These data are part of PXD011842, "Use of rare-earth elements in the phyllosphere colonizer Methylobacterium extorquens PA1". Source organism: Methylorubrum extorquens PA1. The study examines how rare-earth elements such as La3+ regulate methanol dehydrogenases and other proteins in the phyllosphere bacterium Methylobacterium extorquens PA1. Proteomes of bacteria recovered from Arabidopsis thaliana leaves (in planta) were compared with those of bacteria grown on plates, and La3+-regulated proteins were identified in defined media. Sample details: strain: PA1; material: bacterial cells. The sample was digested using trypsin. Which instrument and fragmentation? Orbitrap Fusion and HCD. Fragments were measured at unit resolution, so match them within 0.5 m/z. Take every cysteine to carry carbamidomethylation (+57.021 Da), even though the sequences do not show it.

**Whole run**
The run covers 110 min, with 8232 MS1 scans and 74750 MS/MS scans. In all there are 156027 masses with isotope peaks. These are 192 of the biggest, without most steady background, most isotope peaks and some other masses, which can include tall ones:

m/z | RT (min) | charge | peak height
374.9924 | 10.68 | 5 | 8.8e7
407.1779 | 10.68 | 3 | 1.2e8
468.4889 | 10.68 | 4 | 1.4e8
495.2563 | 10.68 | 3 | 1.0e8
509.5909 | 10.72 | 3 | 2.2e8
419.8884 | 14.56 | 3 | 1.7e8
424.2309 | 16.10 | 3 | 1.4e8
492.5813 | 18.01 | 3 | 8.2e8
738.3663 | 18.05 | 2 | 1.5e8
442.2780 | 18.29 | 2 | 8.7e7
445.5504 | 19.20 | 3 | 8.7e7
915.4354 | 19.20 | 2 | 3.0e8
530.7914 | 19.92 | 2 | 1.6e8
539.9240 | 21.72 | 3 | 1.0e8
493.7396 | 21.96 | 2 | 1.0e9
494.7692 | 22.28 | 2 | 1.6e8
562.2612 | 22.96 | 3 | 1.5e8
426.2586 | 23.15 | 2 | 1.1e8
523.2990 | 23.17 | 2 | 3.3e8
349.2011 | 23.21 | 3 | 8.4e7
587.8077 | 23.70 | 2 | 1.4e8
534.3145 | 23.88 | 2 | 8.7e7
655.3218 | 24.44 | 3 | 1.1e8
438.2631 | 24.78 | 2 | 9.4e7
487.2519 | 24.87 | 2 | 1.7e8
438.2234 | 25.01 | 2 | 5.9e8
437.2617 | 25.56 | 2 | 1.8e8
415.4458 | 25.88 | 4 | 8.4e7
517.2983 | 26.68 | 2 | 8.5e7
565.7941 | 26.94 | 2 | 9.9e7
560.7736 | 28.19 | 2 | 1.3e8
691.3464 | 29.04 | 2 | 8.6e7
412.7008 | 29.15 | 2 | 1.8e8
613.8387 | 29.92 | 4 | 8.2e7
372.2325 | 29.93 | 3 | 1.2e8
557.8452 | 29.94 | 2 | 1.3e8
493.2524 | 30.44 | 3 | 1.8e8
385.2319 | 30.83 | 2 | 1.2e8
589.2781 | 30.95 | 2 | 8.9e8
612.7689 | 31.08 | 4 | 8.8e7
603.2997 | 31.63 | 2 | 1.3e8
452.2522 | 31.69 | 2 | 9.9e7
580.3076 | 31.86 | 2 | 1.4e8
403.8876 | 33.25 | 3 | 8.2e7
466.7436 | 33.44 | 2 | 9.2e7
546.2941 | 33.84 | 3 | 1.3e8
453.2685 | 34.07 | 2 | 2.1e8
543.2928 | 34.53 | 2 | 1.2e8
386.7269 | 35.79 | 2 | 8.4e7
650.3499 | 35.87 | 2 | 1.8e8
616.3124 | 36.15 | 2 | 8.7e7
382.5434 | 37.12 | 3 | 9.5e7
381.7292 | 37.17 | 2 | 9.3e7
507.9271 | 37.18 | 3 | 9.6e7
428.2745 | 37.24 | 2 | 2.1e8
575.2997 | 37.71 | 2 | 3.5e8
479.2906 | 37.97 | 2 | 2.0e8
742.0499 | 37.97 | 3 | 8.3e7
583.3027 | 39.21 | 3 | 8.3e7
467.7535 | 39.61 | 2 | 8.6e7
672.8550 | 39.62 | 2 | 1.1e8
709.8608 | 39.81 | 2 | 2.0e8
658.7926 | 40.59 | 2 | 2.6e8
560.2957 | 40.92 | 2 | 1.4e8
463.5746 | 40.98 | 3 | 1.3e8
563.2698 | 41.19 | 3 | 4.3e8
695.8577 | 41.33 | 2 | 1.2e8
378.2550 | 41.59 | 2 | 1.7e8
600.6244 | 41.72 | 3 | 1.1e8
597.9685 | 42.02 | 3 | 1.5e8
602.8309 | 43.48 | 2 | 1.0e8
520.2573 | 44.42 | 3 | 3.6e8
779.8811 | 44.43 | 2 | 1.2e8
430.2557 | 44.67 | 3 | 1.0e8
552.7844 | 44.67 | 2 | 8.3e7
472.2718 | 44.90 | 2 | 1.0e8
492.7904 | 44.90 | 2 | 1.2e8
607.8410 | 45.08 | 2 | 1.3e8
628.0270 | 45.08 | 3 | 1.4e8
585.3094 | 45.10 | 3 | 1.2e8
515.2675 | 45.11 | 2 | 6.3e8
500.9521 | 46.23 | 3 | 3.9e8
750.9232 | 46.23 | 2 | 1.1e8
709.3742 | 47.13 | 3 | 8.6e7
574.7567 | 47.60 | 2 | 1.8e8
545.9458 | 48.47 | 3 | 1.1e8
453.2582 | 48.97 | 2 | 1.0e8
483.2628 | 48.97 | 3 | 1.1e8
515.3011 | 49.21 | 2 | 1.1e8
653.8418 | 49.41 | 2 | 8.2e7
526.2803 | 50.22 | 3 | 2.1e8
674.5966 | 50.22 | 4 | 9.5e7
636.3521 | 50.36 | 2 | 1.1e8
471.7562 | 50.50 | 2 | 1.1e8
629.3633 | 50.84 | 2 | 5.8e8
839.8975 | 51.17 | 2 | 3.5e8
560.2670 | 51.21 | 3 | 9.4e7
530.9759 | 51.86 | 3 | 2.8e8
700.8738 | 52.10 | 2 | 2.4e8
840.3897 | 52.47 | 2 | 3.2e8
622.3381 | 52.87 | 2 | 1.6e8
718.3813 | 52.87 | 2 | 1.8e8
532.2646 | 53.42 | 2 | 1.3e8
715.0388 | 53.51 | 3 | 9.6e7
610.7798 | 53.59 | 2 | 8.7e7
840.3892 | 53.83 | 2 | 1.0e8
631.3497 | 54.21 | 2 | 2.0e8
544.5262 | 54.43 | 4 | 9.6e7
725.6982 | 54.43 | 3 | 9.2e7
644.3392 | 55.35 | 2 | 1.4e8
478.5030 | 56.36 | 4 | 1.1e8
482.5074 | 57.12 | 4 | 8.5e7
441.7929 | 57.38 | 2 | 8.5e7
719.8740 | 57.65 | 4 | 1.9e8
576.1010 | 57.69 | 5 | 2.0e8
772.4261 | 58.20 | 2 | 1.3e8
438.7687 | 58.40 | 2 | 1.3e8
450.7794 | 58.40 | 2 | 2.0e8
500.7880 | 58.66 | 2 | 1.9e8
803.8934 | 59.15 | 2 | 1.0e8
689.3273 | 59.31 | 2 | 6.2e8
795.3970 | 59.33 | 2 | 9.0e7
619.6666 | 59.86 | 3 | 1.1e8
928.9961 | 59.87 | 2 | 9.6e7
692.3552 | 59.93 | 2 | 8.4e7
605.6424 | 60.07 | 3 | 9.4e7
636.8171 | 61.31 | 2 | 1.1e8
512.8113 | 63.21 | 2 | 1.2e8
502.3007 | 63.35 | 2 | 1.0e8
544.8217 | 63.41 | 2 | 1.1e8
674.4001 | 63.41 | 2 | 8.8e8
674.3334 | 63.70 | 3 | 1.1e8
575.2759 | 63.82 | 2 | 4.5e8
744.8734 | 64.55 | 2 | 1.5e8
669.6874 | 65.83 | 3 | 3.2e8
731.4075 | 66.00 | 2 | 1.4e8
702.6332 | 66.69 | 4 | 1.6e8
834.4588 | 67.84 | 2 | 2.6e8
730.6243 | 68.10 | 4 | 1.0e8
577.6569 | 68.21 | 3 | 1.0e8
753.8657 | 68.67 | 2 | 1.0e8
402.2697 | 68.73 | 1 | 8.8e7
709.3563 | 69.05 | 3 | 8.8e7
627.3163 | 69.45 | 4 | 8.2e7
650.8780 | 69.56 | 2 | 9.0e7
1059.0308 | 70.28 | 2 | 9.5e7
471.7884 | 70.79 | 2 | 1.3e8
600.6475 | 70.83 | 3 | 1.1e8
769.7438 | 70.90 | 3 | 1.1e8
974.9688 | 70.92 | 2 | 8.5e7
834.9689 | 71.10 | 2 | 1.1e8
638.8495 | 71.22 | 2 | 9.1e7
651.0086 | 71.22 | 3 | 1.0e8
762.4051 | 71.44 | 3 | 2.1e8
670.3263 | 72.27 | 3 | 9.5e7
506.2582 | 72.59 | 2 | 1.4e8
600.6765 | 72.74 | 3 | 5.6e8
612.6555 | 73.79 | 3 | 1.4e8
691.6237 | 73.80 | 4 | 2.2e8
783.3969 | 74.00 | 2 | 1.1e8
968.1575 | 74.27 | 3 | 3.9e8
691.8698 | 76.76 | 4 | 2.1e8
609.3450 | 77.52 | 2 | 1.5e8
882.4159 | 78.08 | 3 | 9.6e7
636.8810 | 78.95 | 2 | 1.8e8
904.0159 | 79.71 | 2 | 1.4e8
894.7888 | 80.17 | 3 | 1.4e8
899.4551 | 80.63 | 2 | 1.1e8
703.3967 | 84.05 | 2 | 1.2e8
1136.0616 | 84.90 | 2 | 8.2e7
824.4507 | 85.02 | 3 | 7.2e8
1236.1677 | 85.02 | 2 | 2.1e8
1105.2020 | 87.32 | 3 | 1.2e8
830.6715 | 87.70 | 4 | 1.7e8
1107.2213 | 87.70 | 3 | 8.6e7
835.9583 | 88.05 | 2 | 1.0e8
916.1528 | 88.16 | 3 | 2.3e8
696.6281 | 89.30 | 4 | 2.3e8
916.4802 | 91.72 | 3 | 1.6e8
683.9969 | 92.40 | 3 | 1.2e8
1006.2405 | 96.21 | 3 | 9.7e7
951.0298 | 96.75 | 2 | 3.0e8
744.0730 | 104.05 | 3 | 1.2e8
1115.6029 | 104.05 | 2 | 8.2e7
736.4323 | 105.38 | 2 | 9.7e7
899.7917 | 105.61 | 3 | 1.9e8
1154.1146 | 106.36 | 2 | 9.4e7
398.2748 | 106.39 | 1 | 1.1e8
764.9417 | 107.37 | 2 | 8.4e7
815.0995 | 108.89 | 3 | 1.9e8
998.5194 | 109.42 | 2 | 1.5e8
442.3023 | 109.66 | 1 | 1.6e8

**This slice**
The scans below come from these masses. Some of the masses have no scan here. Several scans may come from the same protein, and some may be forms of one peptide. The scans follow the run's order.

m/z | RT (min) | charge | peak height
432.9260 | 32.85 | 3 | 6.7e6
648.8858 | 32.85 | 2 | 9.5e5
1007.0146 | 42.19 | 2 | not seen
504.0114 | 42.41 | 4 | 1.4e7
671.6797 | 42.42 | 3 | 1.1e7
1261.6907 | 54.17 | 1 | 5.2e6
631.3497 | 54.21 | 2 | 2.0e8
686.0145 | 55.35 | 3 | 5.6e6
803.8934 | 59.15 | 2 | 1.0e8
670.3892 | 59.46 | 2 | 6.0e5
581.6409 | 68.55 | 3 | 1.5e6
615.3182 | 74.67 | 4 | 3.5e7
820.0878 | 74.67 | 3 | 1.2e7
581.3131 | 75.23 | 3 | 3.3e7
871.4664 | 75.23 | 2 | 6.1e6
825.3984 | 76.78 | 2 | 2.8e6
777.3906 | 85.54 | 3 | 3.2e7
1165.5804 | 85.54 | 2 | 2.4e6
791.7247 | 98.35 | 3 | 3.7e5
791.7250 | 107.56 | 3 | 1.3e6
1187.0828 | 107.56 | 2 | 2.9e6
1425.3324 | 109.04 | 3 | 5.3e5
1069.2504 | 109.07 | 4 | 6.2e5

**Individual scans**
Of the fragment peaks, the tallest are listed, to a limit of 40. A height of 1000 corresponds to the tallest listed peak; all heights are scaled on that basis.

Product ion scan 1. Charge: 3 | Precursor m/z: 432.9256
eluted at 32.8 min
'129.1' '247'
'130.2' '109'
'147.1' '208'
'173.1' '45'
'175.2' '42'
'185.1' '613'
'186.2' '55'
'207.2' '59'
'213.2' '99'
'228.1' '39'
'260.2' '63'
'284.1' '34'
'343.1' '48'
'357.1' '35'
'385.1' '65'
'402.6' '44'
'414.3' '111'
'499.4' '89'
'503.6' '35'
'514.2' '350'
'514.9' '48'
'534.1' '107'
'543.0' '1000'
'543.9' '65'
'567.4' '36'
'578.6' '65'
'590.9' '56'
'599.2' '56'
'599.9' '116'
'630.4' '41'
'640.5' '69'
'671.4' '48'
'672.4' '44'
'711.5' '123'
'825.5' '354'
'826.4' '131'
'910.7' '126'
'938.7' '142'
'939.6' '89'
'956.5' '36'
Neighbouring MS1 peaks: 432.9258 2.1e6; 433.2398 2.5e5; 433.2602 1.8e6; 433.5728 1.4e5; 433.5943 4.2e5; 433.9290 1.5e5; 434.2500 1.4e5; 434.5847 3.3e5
Marked peaks: 129.1 [y1-18]; 147.1 [y1]; 185.1 [a2]; 213.2 [b2]; 260.2 [y2]; 414.3 [y7^2]; 499.4 [y9^2]; 534.1 [y10-18^2 or y10-17^2]; 543.0 [y10^2]; 599.2 [y11^2]; 671.4 [y6]
Leading candidate: VISGIRPEANLK
Certainty: near certain
Runners-up: n/a
Source protein: Formate dehydrogenase (KEC54_25360, A0AAX3WHX1, Methylorubrum extorquens)

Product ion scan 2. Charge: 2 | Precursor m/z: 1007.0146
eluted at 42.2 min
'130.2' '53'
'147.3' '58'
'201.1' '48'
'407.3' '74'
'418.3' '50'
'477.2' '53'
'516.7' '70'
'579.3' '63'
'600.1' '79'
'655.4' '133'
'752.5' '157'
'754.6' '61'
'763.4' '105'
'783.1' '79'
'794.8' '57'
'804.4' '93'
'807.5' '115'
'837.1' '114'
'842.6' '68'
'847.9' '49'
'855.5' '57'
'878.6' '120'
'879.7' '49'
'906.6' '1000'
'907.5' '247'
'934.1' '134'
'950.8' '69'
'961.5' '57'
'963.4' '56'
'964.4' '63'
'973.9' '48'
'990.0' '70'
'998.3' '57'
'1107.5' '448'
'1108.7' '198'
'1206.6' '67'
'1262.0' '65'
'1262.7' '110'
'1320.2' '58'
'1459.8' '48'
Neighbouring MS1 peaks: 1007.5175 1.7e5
Marked peaks: 130.2 [y1-17]; 147.3 [y1]; 477.2 [b4-17]; 655.4 [y5]; 752.5 [y6]; 804.4 [y15^2 or b15^2]; 807.5 [b7]; 878.6 [a8]; 906.6 [b8]; 907.5 [b8+i]; 934.1 [b17^2]; 950.8 [y17^2]; 1107.5 [y10]; 1108.7 [y10+i]; 1206.6 [y11]; 1459.8 [b14]
Leading candidate: LHRSELAVPGSNPTFMEK
Certainty: near certain
Runners-up: n/a
Source protein: CoA ester lyase (mclA, P71503, Methylorubrum extorquens)

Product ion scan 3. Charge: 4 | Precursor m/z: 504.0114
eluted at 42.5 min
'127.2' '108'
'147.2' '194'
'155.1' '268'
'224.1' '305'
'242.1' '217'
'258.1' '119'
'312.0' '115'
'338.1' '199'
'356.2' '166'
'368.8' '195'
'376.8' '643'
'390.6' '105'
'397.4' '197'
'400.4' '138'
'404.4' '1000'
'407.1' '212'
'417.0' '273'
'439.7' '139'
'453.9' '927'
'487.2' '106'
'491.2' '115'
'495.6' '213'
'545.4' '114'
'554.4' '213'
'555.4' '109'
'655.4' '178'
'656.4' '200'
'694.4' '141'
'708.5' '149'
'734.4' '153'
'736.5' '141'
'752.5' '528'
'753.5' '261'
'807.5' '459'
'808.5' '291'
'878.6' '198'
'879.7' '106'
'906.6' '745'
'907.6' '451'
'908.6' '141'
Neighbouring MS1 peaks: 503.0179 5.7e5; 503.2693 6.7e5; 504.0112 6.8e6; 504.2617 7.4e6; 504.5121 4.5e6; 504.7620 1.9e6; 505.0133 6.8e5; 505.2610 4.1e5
The same neutral mass as scan 2, in a different charge state and at about the same time. Recurring here: that scan's b7, b8, y1, y5 and y6.
Marked peaks: 147.2 [y1]; 368.8 [b6^2]; 376.8 [y6^2]; 404.4 [b7^2]; 453.9 [b8^2 or b13^3]; 545.4 [y10-18^2]; 554.4 [y10^2 or y4]; 655.4 [y5]; 708.5 [a6]; 734.4 [y6-18]; 736.5 [b6]; 752.5 [y6]; 753.5 [y6+i]; 807.5 [b7]; 808.5 [b7+i]; 878.6 [a8]; 906.6 [b8]; 907.6 [b8+i]
Leading candidate: LHRSELAVPGSNPTFMEK
Certainty: near certain
Runners-up: n/a
Source protein: CoA ester lyase (mclA, P71503, Methylorubrum extorquens)

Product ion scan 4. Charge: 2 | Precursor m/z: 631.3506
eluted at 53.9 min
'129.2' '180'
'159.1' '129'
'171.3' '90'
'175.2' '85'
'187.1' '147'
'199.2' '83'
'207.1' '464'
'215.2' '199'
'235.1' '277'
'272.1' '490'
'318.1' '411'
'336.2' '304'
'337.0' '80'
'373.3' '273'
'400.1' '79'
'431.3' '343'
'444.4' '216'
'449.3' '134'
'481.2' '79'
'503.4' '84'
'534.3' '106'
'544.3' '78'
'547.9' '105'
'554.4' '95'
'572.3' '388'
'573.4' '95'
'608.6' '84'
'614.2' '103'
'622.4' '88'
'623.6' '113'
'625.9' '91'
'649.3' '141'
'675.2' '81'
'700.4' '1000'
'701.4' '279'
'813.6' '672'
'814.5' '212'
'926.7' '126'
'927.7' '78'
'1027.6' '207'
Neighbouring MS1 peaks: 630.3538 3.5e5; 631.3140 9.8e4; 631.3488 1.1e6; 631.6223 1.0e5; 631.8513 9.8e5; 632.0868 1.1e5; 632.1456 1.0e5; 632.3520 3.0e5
Marked peaks: 175.2 [y1]; 207.1 [a2]; 235.1 [b2]; 272.1 [y2]; 318.1 [b3-18]; 336.2 [b3]; 373.3 [y3]; 431.3 [b4-18]; 444.4 [y4]; 449.3 [b4]; 544.3 [b5-18]; 554.4 [y5-18]; 572.3 [y5]; 573.4 [y5+i]; 622.4 [p-18^2]; 700.4 [y6]; 701.4 [y6+i]; 813.6 [y7]; 814.5 [y7+i]; 926.7 [y8]; 927.7 [y8+i]; 1027.6 [y9]
Leading candidate: SFTLIQQATPR
Certainty: near certain
Runners-up: n/a
Source protein: CoA ester lyase (mclA, P71503, Methylorubrum extorquens)

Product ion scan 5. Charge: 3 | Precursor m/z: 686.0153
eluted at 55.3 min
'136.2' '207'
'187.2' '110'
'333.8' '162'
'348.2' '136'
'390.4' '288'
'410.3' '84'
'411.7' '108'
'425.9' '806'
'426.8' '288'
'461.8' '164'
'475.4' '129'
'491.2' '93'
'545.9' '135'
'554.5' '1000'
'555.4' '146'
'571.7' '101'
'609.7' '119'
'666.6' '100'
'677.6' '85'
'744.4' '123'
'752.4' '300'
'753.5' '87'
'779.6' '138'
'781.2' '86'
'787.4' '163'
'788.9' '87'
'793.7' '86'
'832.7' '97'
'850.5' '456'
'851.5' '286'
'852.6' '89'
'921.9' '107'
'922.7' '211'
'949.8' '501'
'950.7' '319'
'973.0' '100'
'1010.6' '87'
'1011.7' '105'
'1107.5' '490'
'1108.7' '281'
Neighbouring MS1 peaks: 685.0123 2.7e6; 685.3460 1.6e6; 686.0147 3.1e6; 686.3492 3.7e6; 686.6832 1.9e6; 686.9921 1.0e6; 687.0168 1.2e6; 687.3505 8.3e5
Marked peaks: 333.8 [b5^2]; 390.4 [b6^2 or y3-17]; 425.9 [b7^2]; 475.4 [b8^2]; 554.5 [y4 or y10^2]; 752.4 [y6]; 753.5 [y6+i]; 779.6 [b6]; 832.7 [b7-18]; 850.5 [b7]; 851.5 [b7+i]; 949.8 [b8]; 1010.6 [y9]; 1107.5 [y10]; 1108.7 [y10+i]
Leading candidate: (carb)-LHRSELAVPGSNPTFMEK
Certainty: long shot
Runners-up: n/a
Source protein: CoA ester lyase (mclA, P71503, Methylorubrum extorquens), if the peptide is right

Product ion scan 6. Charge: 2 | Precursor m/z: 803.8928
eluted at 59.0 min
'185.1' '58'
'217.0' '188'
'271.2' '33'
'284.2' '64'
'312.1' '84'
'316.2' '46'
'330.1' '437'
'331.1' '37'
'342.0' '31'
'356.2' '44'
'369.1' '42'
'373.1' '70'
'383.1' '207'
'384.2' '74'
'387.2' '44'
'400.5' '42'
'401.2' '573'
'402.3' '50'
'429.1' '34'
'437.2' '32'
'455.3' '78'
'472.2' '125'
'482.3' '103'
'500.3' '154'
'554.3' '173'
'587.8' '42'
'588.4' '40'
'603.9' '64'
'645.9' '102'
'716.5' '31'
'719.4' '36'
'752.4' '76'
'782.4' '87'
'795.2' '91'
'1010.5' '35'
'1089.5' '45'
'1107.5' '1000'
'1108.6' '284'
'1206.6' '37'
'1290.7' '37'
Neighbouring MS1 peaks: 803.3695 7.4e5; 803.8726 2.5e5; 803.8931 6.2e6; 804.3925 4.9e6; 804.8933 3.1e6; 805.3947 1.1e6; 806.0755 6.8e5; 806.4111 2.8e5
Relative to scan 2, this peptide measures about 406.24 Da lighter. Shared peaks include scan 2's y6, y10 and y11. Moved by the same mass: scan 2's b7 to 401.2 (b4 here), b8 to 500.3 (b5 here).
Marked peaks: 217.0 [b2]; 312.1 [b3-18]; 330.1 [b3]; 373.1 [a4]; 383.1 [b4-18]; 401.2 [b4]; 402.3 [b4+i]; 472.2 [a5]; 482.3 [b5-18]; 500.3 [b5]; 554.3 [y4]; 603.9 [y11^2]; 752.4 [y6]; 795.2 [p-18^2]; 1010.5 [y9]; 1089.5 [y10-18]; 1107.5 [y10]; 1108.6 [y10+i]; 1206.6 [y11]
Leading candidate: SELAVPGSNPTFMEK
Certainty: near certain
Runners-up: n/a
Source protein: CoA ester lyase (mclA, P71503, Methylorubrum extorquens)

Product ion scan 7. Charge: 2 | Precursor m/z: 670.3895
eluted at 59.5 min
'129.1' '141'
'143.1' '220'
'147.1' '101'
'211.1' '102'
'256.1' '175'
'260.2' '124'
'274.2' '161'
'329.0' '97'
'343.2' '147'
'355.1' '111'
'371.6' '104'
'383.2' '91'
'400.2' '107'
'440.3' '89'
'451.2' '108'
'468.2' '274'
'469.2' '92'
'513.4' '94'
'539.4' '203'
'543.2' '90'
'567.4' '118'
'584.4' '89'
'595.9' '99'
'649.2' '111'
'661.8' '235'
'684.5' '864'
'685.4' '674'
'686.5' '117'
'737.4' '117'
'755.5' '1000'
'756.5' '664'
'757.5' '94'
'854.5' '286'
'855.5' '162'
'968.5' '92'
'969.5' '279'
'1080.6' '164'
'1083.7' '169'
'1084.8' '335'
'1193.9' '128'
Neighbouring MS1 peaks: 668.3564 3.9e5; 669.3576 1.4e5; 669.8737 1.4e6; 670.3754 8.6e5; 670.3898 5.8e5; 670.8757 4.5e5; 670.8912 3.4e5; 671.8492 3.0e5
Compared with scan 1, the neutral mass is about 43.01 Da heavier. Shared peaks include that scan's y1 and y2. Moved by the same mass: scan 1's b2 to 256.1.
Marked peaks: 129.1 [y1-18]; 143.1 [b1]; 147.1 [y1]; 256.1 [b2]; 260.2 [y2]; 343.2 [b3]; 400.2 [b4]; 513.4 [b5]; 1080.6 [b10]; 1084.8 [y10]
Leading candidate: (carb)-VISGIRPEANLK
Certainty: very likely
Runners-up: n/a
Source protein: Formate dehydrogenase (KEC54_25360, A0AAX3WHX1, Methylorubrum extorquens)

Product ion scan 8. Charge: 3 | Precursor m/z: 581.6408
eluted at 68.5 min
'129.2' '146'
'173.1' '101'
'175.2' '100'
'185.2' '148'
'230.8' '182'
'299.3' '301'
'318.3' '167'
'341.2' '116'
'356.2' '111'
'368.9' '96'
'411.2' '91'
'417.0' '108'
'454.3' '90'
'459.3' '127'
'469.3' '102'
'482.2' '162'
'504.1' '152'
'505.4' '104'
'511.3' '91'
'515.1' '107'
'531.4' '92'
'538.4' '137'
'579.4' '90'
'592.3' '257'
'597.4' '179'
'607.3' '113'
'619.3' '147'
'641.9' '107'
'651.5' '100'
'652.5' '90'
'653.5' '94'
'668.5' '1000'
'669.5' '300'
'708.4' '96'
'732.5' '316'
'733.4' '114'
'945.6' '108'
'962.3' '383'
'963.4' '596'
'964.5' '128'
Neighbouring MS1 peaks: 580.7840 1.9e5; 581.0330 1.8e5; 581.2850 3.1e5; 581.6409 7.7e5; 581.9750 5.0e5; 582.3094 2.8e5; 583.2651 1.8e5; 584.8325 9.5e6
Marked peaks: 129.2 [y1-18]; 299.3 [b5^2]; 318.3 [y3]; 356.2 [b3]; 469.3 [b4]; 482.2 [y8^2]; 504.1 [y4]; 538.4 [y9^2]; 579.4 [b5-18]; 597.4 [b5]; 619.3 [y5]; 651.5 [b6-17]; 668.5 [b6]; 669.5 [b6+i]; 732.5 [y6]; 733.4 [y6+i]; 962.3 [y8]
Leading candidate: KNIIQALN(deam)DLDWGNK
Certainty: very likely
Runners-up: n/a
Source protein: CoA ester lyase (mclA, P71503, Methylorubrum extorquens)

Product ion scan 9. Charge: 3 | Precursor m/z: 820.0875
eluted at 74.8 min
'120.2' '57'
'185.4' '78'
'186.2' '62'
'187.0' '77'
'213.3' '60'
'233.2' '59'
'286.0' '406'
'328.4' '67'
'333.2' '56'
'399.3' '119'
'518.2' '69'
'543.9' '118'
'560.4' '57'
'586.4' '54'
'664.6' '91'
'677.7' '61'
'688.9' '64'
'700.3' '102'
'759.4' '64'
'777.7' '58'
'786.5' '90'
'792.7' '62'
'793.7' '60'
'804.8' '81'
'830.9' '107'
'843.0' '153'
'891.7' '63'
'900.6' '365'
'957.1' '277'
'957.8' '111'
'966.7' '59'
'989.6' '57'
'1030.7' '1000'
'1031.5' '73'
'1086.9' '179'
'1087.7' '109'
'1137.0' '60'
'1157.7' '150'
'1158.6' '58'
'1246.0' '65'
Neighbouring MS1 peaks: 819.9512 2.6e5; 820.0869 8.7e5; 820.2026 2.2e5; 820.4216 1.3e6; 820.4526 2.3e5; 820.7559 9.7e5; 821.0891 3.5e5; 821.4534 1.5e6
Marked peaks: 120.2 [F immonium]; 187.0 [b2]; 286.0 [b3]; 399.3 [b4]; 543.9 [y9^2]; 664.6 [y12^2]; 759.4 [y6]; 786.5 [y14^2]; 843.0 [y15^2]; 891.7 [y16-18^2]; 900.6 [y16^2]; 957.1 [y17^2]; 989.6 [y8]; 1030.7 [y18^2]; 1086.9 [y19^2 or y9]; 1137.0 [y20^2]; 1157.7 [y10]; 1158.6 [y10+i]
Leading candidate: ADVIFLDLEDAVAPDDKEQARK
Certainty: near certain
Runners-up: n/a
Source protein: CoA ester lyase (mclA, P71503, Methylorubrum extorquens)

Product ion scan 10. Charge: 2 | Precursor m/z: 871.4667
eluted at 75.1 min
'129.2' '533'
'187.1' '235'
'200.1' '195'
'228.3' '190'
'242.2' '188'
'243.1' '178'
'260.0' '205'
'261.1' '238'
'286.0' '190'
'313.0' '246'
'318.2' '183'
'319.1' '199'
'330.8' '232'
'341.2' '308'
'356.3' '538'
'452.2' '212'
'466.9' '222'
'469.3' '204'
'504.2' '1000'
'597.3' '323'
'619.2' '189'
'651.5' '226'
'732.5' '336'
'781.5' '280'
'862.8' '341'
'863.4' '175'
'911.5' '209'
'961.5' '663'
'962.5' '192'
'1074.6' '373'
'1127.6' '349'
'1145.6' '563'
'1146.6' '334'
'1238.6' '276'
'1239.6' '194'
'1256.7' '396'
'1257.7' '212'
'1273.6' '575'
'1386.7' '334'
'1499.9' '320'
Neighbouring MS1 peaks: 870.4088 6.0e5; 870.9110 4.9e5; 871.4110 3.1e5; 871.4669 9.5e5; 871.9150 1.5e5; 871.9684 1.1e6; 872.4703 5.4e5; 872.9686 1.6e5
Relative to scan 8, the neutral mass is about 0.98 Da lighter. Shared peaks include that scan's b3, b4, b5, y3, y4, y5 and y6.
Marked peaks: 129.2 [y1-18]; 261.1 [y2]; 318.2 [y3]; 356.3 [b3]; 452.2 [b4-17]; 469.3 [b4]; 504.2 [y4]; 597.3 [b5]; 619.2 [y5]; 651.5 [b6-17]; 732.5 [y6]; 781.5 [b7]; 862.8 [p-18^2]; 863.4 [p-17^2]; 961.5 [y8]; 962.5 [y8+i]; 1074.6 [y9]; 1145.6 [y10]; 1146.6 [y10+i]; 1238.6 [b11]; 1239.6 [b11+i]; 1273.6 [y11]; 1386.7 [y12]; 1499.9 [y13]
Leading candidate: KNIIQALNDLDWGNK
Certainty: near certain
Runners-up: n/a
Source protein: CoA ester lyase (mclA, P71503, Methylorubrum extorquens)

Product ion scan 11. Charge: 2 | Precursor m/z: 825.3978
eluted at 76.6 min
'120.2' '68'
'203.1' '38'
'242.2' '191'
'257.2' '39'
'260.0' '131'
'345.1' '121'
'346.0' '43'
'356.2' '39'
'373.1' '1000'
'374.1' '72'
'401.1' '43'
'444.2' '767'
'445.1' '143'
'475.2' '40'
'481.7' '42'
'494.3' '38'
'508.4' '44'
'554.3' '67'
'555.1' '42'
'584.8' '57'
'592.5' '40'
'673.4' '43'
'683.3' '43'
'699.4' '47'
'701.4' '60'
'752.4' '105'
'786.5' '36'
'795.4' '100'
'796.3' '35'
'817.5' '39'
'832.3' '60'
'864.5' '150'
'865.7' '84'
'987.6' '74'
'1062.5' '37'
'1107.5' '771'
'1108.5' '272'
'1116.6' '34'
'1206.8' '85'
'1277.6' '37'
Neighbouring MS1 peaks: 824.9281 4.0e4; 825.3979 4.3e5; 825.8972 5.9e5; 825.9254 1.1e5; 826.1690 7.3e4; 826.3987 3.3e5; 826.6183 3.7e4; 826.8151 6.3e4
Marked peaks: 120.2 [F immonium]; 242.2 [b2-18]; 260.0 [b2]; 345.1 [a3]; 356.2 [b3-17]; 373.1 [b3]; 374.1 [b3+i]; 444.2 [b4]; 445.1 [b4+i]; 554.3 [y4]; 752.4 [y6]; 1107.5 [y10]; 1108.5 [y10+i]; 1206.8 [y11]; 1277.6 [y12]
Leading candidate: (carb)-SELAVPGSNPTFMEK
Certainty: toss-up
Runners-up: n/a
Source protein: CoA ester lyase (mclA, P71503, Methylorubrum extorquens), if the peptide is right

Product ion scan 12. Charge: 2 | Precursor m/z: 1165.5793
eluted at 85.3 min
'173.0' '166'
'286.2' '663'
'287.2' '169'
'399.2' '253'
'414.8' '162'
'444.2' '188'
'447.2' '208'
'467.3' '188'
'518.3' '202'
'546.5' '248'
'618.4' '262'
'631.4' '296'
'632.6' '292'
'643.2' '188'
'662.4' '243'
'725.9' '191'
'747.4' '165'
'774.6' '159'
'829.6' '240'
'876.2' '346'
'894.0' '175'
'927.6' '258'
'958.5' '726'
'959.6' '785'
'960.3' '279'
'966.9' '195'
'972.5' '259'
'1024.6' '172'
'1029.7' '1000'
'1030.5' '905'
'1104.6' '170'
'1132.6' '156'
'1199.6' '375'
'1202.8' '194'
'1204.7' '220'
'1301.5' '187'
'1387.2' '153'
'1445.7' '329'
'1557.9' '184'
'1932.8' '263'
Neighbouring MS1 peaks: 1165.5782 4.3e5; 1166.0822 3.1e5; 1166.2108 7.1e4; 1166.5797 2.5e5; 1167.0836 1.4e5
Against scan 9, this peptide measures about 128.10 Da lighter. Recurring here: that scan's b3 and b4. Shifted by that mass, divided by the ion's charge: scan 9's y6 to 631.4 (y5 here), y10 to 1029.7 (y9 here), y18^2 to 966.9 (y17^2 here).
Marked peaks: 286.2 [b3]; 399.2 [b4]; 518.3 [a5]; 546.5 [b5]; 631.4 [y5]; 774.6 [b7]; 958.5 [y8]; 966.9 [y17^2]; 1029.7 [y9]; 1199.6 [y11]; 1202.8 [b11]
Leading candidate: ADVIFLDLEDAVAPDDKEQAR
Certainty: very likely
Runners-up: n/a
Source protein: CoA ester lyase (mclA, P71503, Methylorubrum extorquens)

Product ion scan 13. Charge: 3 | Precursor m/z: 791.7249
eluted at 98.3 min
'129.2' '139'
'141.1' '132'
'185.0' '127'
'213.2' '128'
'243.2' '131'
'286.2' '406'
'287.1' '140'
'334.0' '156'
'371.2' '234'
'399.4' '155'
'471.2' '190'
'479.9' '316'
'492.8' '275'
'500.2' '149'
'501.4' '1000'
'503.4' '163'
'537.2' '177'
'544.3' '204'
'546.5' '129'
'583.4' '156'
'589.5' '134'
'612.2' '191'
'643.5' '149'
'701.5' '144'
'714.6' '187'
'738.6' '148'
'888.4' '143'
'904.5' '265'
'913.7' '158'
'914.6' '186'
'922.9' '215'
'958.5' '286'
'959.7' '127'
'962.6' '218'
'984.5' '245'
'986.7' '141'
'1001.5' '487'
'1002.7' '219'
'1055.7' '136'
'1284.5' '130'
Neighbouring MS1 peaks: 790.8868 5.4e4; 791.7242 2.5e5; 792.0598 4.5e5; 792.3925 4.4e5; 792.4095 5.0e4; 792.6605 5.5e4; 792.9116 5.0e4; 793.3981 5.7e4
Marked peaks: 286.2 [b3]; 399.4 [b4]; 501.4 [y8^2]; 503.4 [y4]; 546.5 [b5]; 904.5 [y7]; 914.6 [y16^2]; 984.5 [y8-17]; 1001.5 [y8]; 1002.7 [y8+i]
Leading candidate: ADVIFLDLEDAVAPDDK(carb)EQAR
Certainty: toss-up
Runners-up: n/a
Source protein: CoA ester lyase (mclA, P71503, Methylorubrum extorquens), if the peptide is right

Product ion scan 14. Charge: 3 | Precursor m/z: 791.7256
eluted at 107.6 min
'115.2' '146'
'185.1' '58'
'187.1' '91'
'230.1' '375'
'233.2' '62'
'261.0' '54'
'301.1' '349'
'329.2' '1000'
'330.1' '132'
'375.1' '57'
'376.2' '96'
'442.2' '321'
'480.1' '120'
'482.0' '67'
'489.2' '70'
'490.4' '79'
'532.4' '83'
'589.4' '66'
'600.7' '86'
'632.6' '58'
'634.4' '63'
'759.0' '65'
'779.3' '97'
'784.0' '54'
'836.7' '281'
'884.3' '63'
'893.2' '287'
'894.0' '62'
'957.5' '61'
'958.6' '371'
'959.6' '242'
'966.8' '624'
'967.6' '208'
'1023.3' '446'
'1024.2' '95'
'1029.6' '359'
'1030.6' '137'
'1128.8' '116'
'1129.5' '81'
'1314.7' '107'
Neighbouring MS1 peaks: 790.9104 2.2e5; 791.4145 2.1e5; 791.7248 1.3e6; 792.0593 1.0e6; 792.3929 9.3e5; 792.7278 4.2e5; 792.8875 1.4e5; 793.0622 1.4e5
Compared with scan 12, the neutral mass is about 43.01 Da heavier. Shared peaks include scan 12's y8, y9 and y17^2. Shifted by that mass: that scan's b3 to 329.2, b4 to 442.2, b5 to 589.4.
Marked peaks: 115.2 [b1]; 230.1 [b2]; 301.1 [a3]; 329.2 [b3]; 442.2 [b4]; 480.1 [y8^2]; 482.0 [y13^3]; 589.4 [b5]; 600.7 [y11^2]; 779.3 [y14^2]; 836.7 [y15^2]; 893.2 [y16^2]; 957.5 [y17-18^2]; 958.6 [y8]; 959.6 [y8+i]; 966.8 [y17^2]; 1023.3 [y18^2]; 1029.6 [y9]; 1030.6 [y9+i]; 1128.8 [y10]; 1314.7 [y12]
Leading candidate: (carb)-ADVIFLDLEDAVAPDDKEQAR
Certainty: very likely
Runners-up: n/a
Source protein: CoA ester lyase (mclA, P71503, Methylorubrum extorquens)

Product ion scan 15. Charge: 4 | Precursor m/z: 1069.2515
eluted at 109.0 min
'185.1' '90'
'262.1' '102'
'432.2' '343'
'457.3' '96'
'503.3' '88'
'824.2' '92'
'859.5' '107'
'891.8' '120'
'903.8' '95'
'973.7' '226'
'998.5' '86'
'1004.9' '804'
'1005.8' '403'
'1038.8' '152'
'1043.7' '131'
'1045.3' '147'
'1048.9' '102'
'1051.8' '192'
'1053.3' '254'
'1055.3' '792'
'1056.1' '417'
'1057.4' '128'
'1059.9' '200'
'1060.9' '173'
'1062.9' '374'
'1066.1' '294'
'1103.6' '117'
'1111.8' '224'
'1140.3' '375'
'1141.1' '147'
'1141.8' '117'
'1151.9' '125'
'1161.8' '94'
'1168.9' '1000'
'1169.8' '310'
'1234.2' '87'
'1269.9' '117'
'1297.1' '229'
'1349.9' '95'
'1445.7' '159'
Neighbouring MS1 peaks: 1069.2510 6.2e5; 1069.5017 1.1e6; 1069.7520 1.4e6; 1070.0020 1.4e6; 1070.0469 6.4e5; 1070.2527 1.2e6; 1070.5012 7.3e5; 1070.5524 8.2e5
Marked peaks: 185.1 [a2]; 457.3 [b4]; 859.5 [b7]; 998.5 [b18^2]; 1004.9 [y17^2]; 1055.3 [y18^2]; 1103.6 [b9]; 1111.8 [y19^2]; 1140.3 [y20^2]; 1168.9 [y21^2]; 1234.2 [y22^2]; 1269.9 [y23^2]; 1349.9 [y24^2]; 1445.7 [b13-18]
Leading candidate: LVEDLCEIMTDGSLCAMGGLTPMPVMSAITNFPEDFRR
Certainty: very likely
Runners-up: n/a
Source protein: Formate dehydrogenase (KEC54_25360, A0AAX3WHX1, Methylorubrum extorquens)

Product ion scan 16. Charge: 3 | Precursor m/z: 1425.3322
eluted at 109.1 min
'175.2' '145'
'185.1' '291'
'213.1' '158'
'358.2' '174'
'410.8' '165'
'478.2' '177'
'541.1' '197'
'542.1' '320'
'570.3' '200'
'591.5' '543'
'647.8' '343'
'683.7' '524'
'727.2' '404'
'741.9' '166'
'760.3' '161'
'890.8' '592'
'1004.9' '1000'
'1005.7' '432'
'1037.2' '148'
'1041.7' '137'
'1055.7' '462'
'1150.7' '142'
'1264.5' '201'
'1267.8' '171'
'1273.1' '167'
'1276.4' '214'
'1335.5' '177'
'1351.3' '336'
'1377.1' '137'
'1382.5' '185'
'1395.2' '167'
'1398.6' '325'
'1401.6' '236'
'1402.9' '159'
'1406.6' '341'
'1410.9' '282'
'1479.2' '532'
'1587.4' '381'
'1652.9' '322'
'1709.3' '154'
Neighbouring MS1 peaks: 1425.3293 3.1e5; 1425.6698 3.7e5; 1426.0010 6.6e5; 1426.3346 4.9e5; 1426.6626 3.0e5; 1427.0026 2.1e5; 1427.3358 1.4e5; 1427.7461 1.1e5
Marked peaks: 175.2 [y1]; 185.1 [a2]; 213.1 [b2]; 478.2 [y3]; 541.1 [y8^2]; 570.3 [b5]; 591.5 [y9^2]; 647.8 [y10^2]; 683.7 [y11^2]; 727.2 [y12^2]; 890.8 [y15^2]; 1004.9 [y17^2]; 1402.9 [b26-18^2]; 1406.6 [y25^2]
Leading candidate: LVEDLCEIMTDGSLCAMGGLTPMPVMSAITNFPEDFRR
Certainty: very likely
Runners-up: n/a
Source protein: Formate dehydrogenase (KEC54_25360, A0AAX3WHX1, Methylorubrum extorquens)

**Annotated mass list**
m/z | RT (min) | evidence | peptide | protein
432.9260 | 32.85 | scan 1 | VISGIRPEANLK | Formate dehydrogenase (A0AAX3WHX1)
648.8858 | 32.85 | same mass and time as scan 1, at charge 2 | VISGIRPEANLK | Formate dehydrogenase (A0AAX3WHX1)
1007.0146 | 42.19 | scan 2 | LHRSELAVPGSNPTFMEK | mclA
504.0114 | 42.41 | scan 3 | LHRSELAVPGSNPTFMEK | mclA
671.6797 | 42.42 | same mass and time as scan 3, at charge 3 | LHRSELAVPGSNPTFMEK | mclA
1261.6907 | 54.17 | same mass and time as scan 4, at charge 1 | SFTLIQQATPR | mclA
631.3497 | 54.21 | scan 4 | SFTLIQQATPR | mclA
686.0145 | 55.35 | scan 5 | (carb)-LHRSELAVPGSNPTFMEK (only a guess) | mclA, if the peptide is right
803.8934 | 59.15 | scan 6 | SELAVPGSNPTFMEK | mclA
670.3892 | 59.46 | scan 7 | (carb)-VISGIRPEANLK | Formate dehydrogenase (A0AAX3WHX1)
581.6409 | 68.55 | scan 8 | KNIIQALN(deam)DLDWGNK | mclA
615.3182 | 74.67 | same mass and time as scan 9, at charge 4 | ADVIFLDLEDAVAPDDKEQARK | mclA
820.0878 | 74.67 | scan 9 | ADVIFLDLEDAVAPDDKEQARK | mclA
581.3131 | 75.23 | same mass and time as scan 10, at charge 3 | KNIIQALNDLDWGNK | mclA
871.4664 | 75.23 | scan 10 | KNIIQALNDLDWGNK | mclA
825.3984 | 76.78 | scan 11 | (carb)-SELAVPGSNPTFMEK (only a guess) | mclA, if the peptide is right
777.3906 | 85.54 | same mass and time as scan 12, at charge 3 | ADVIFLDLEDAVAPDDKEQAR | mclA
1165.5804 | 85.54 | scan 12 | ADVIFLDLEDAVAPDDKEQAR | mclA
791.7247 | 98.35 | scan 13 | ADVIFLDLEDAVAPDDK(carb)EQAR (only a guess) | mclA, if the peptide is right
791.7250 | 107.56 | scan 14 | (carb)-ADVIFLDLEDAVAPDDKEQAR | mclA
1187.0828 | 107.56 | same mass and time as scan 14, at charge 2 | (carb)-ADVIFLDLEDAVAPDDKEQAR | mclA
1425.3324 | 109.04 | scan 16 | LVEDLCEIMTDGSLCAMGGLTPMPVMSAITNFPEDFRR | Formate dehydrogenase (A0AAX3WHX1)
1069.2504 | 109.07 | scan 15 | LVEDLCEIMTDGSLCAMGGLTPMPVMSAITNFPEDFRR | Formate dehydrogenase (A0AAX3WHX1)

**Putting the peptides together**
- Scans 1, 7, 15 and 16: 2 peptides of Formate dehydrogenase (KEC54_25360, A0AAX3WHX1, Methylorubrum extorquens). These scans cover residues 461-510 of its 519 residues.
- Scans 2, 3, 4, 6, 8, 9, 10, 12 and 14: 6 peptides of CoA ester lyase (mclA, P71503, Methylorubrum extorquens). These scans cover residues 2-30 and 36-71 of its 324 residues. Scans 5, 11 and 13 may belong here too.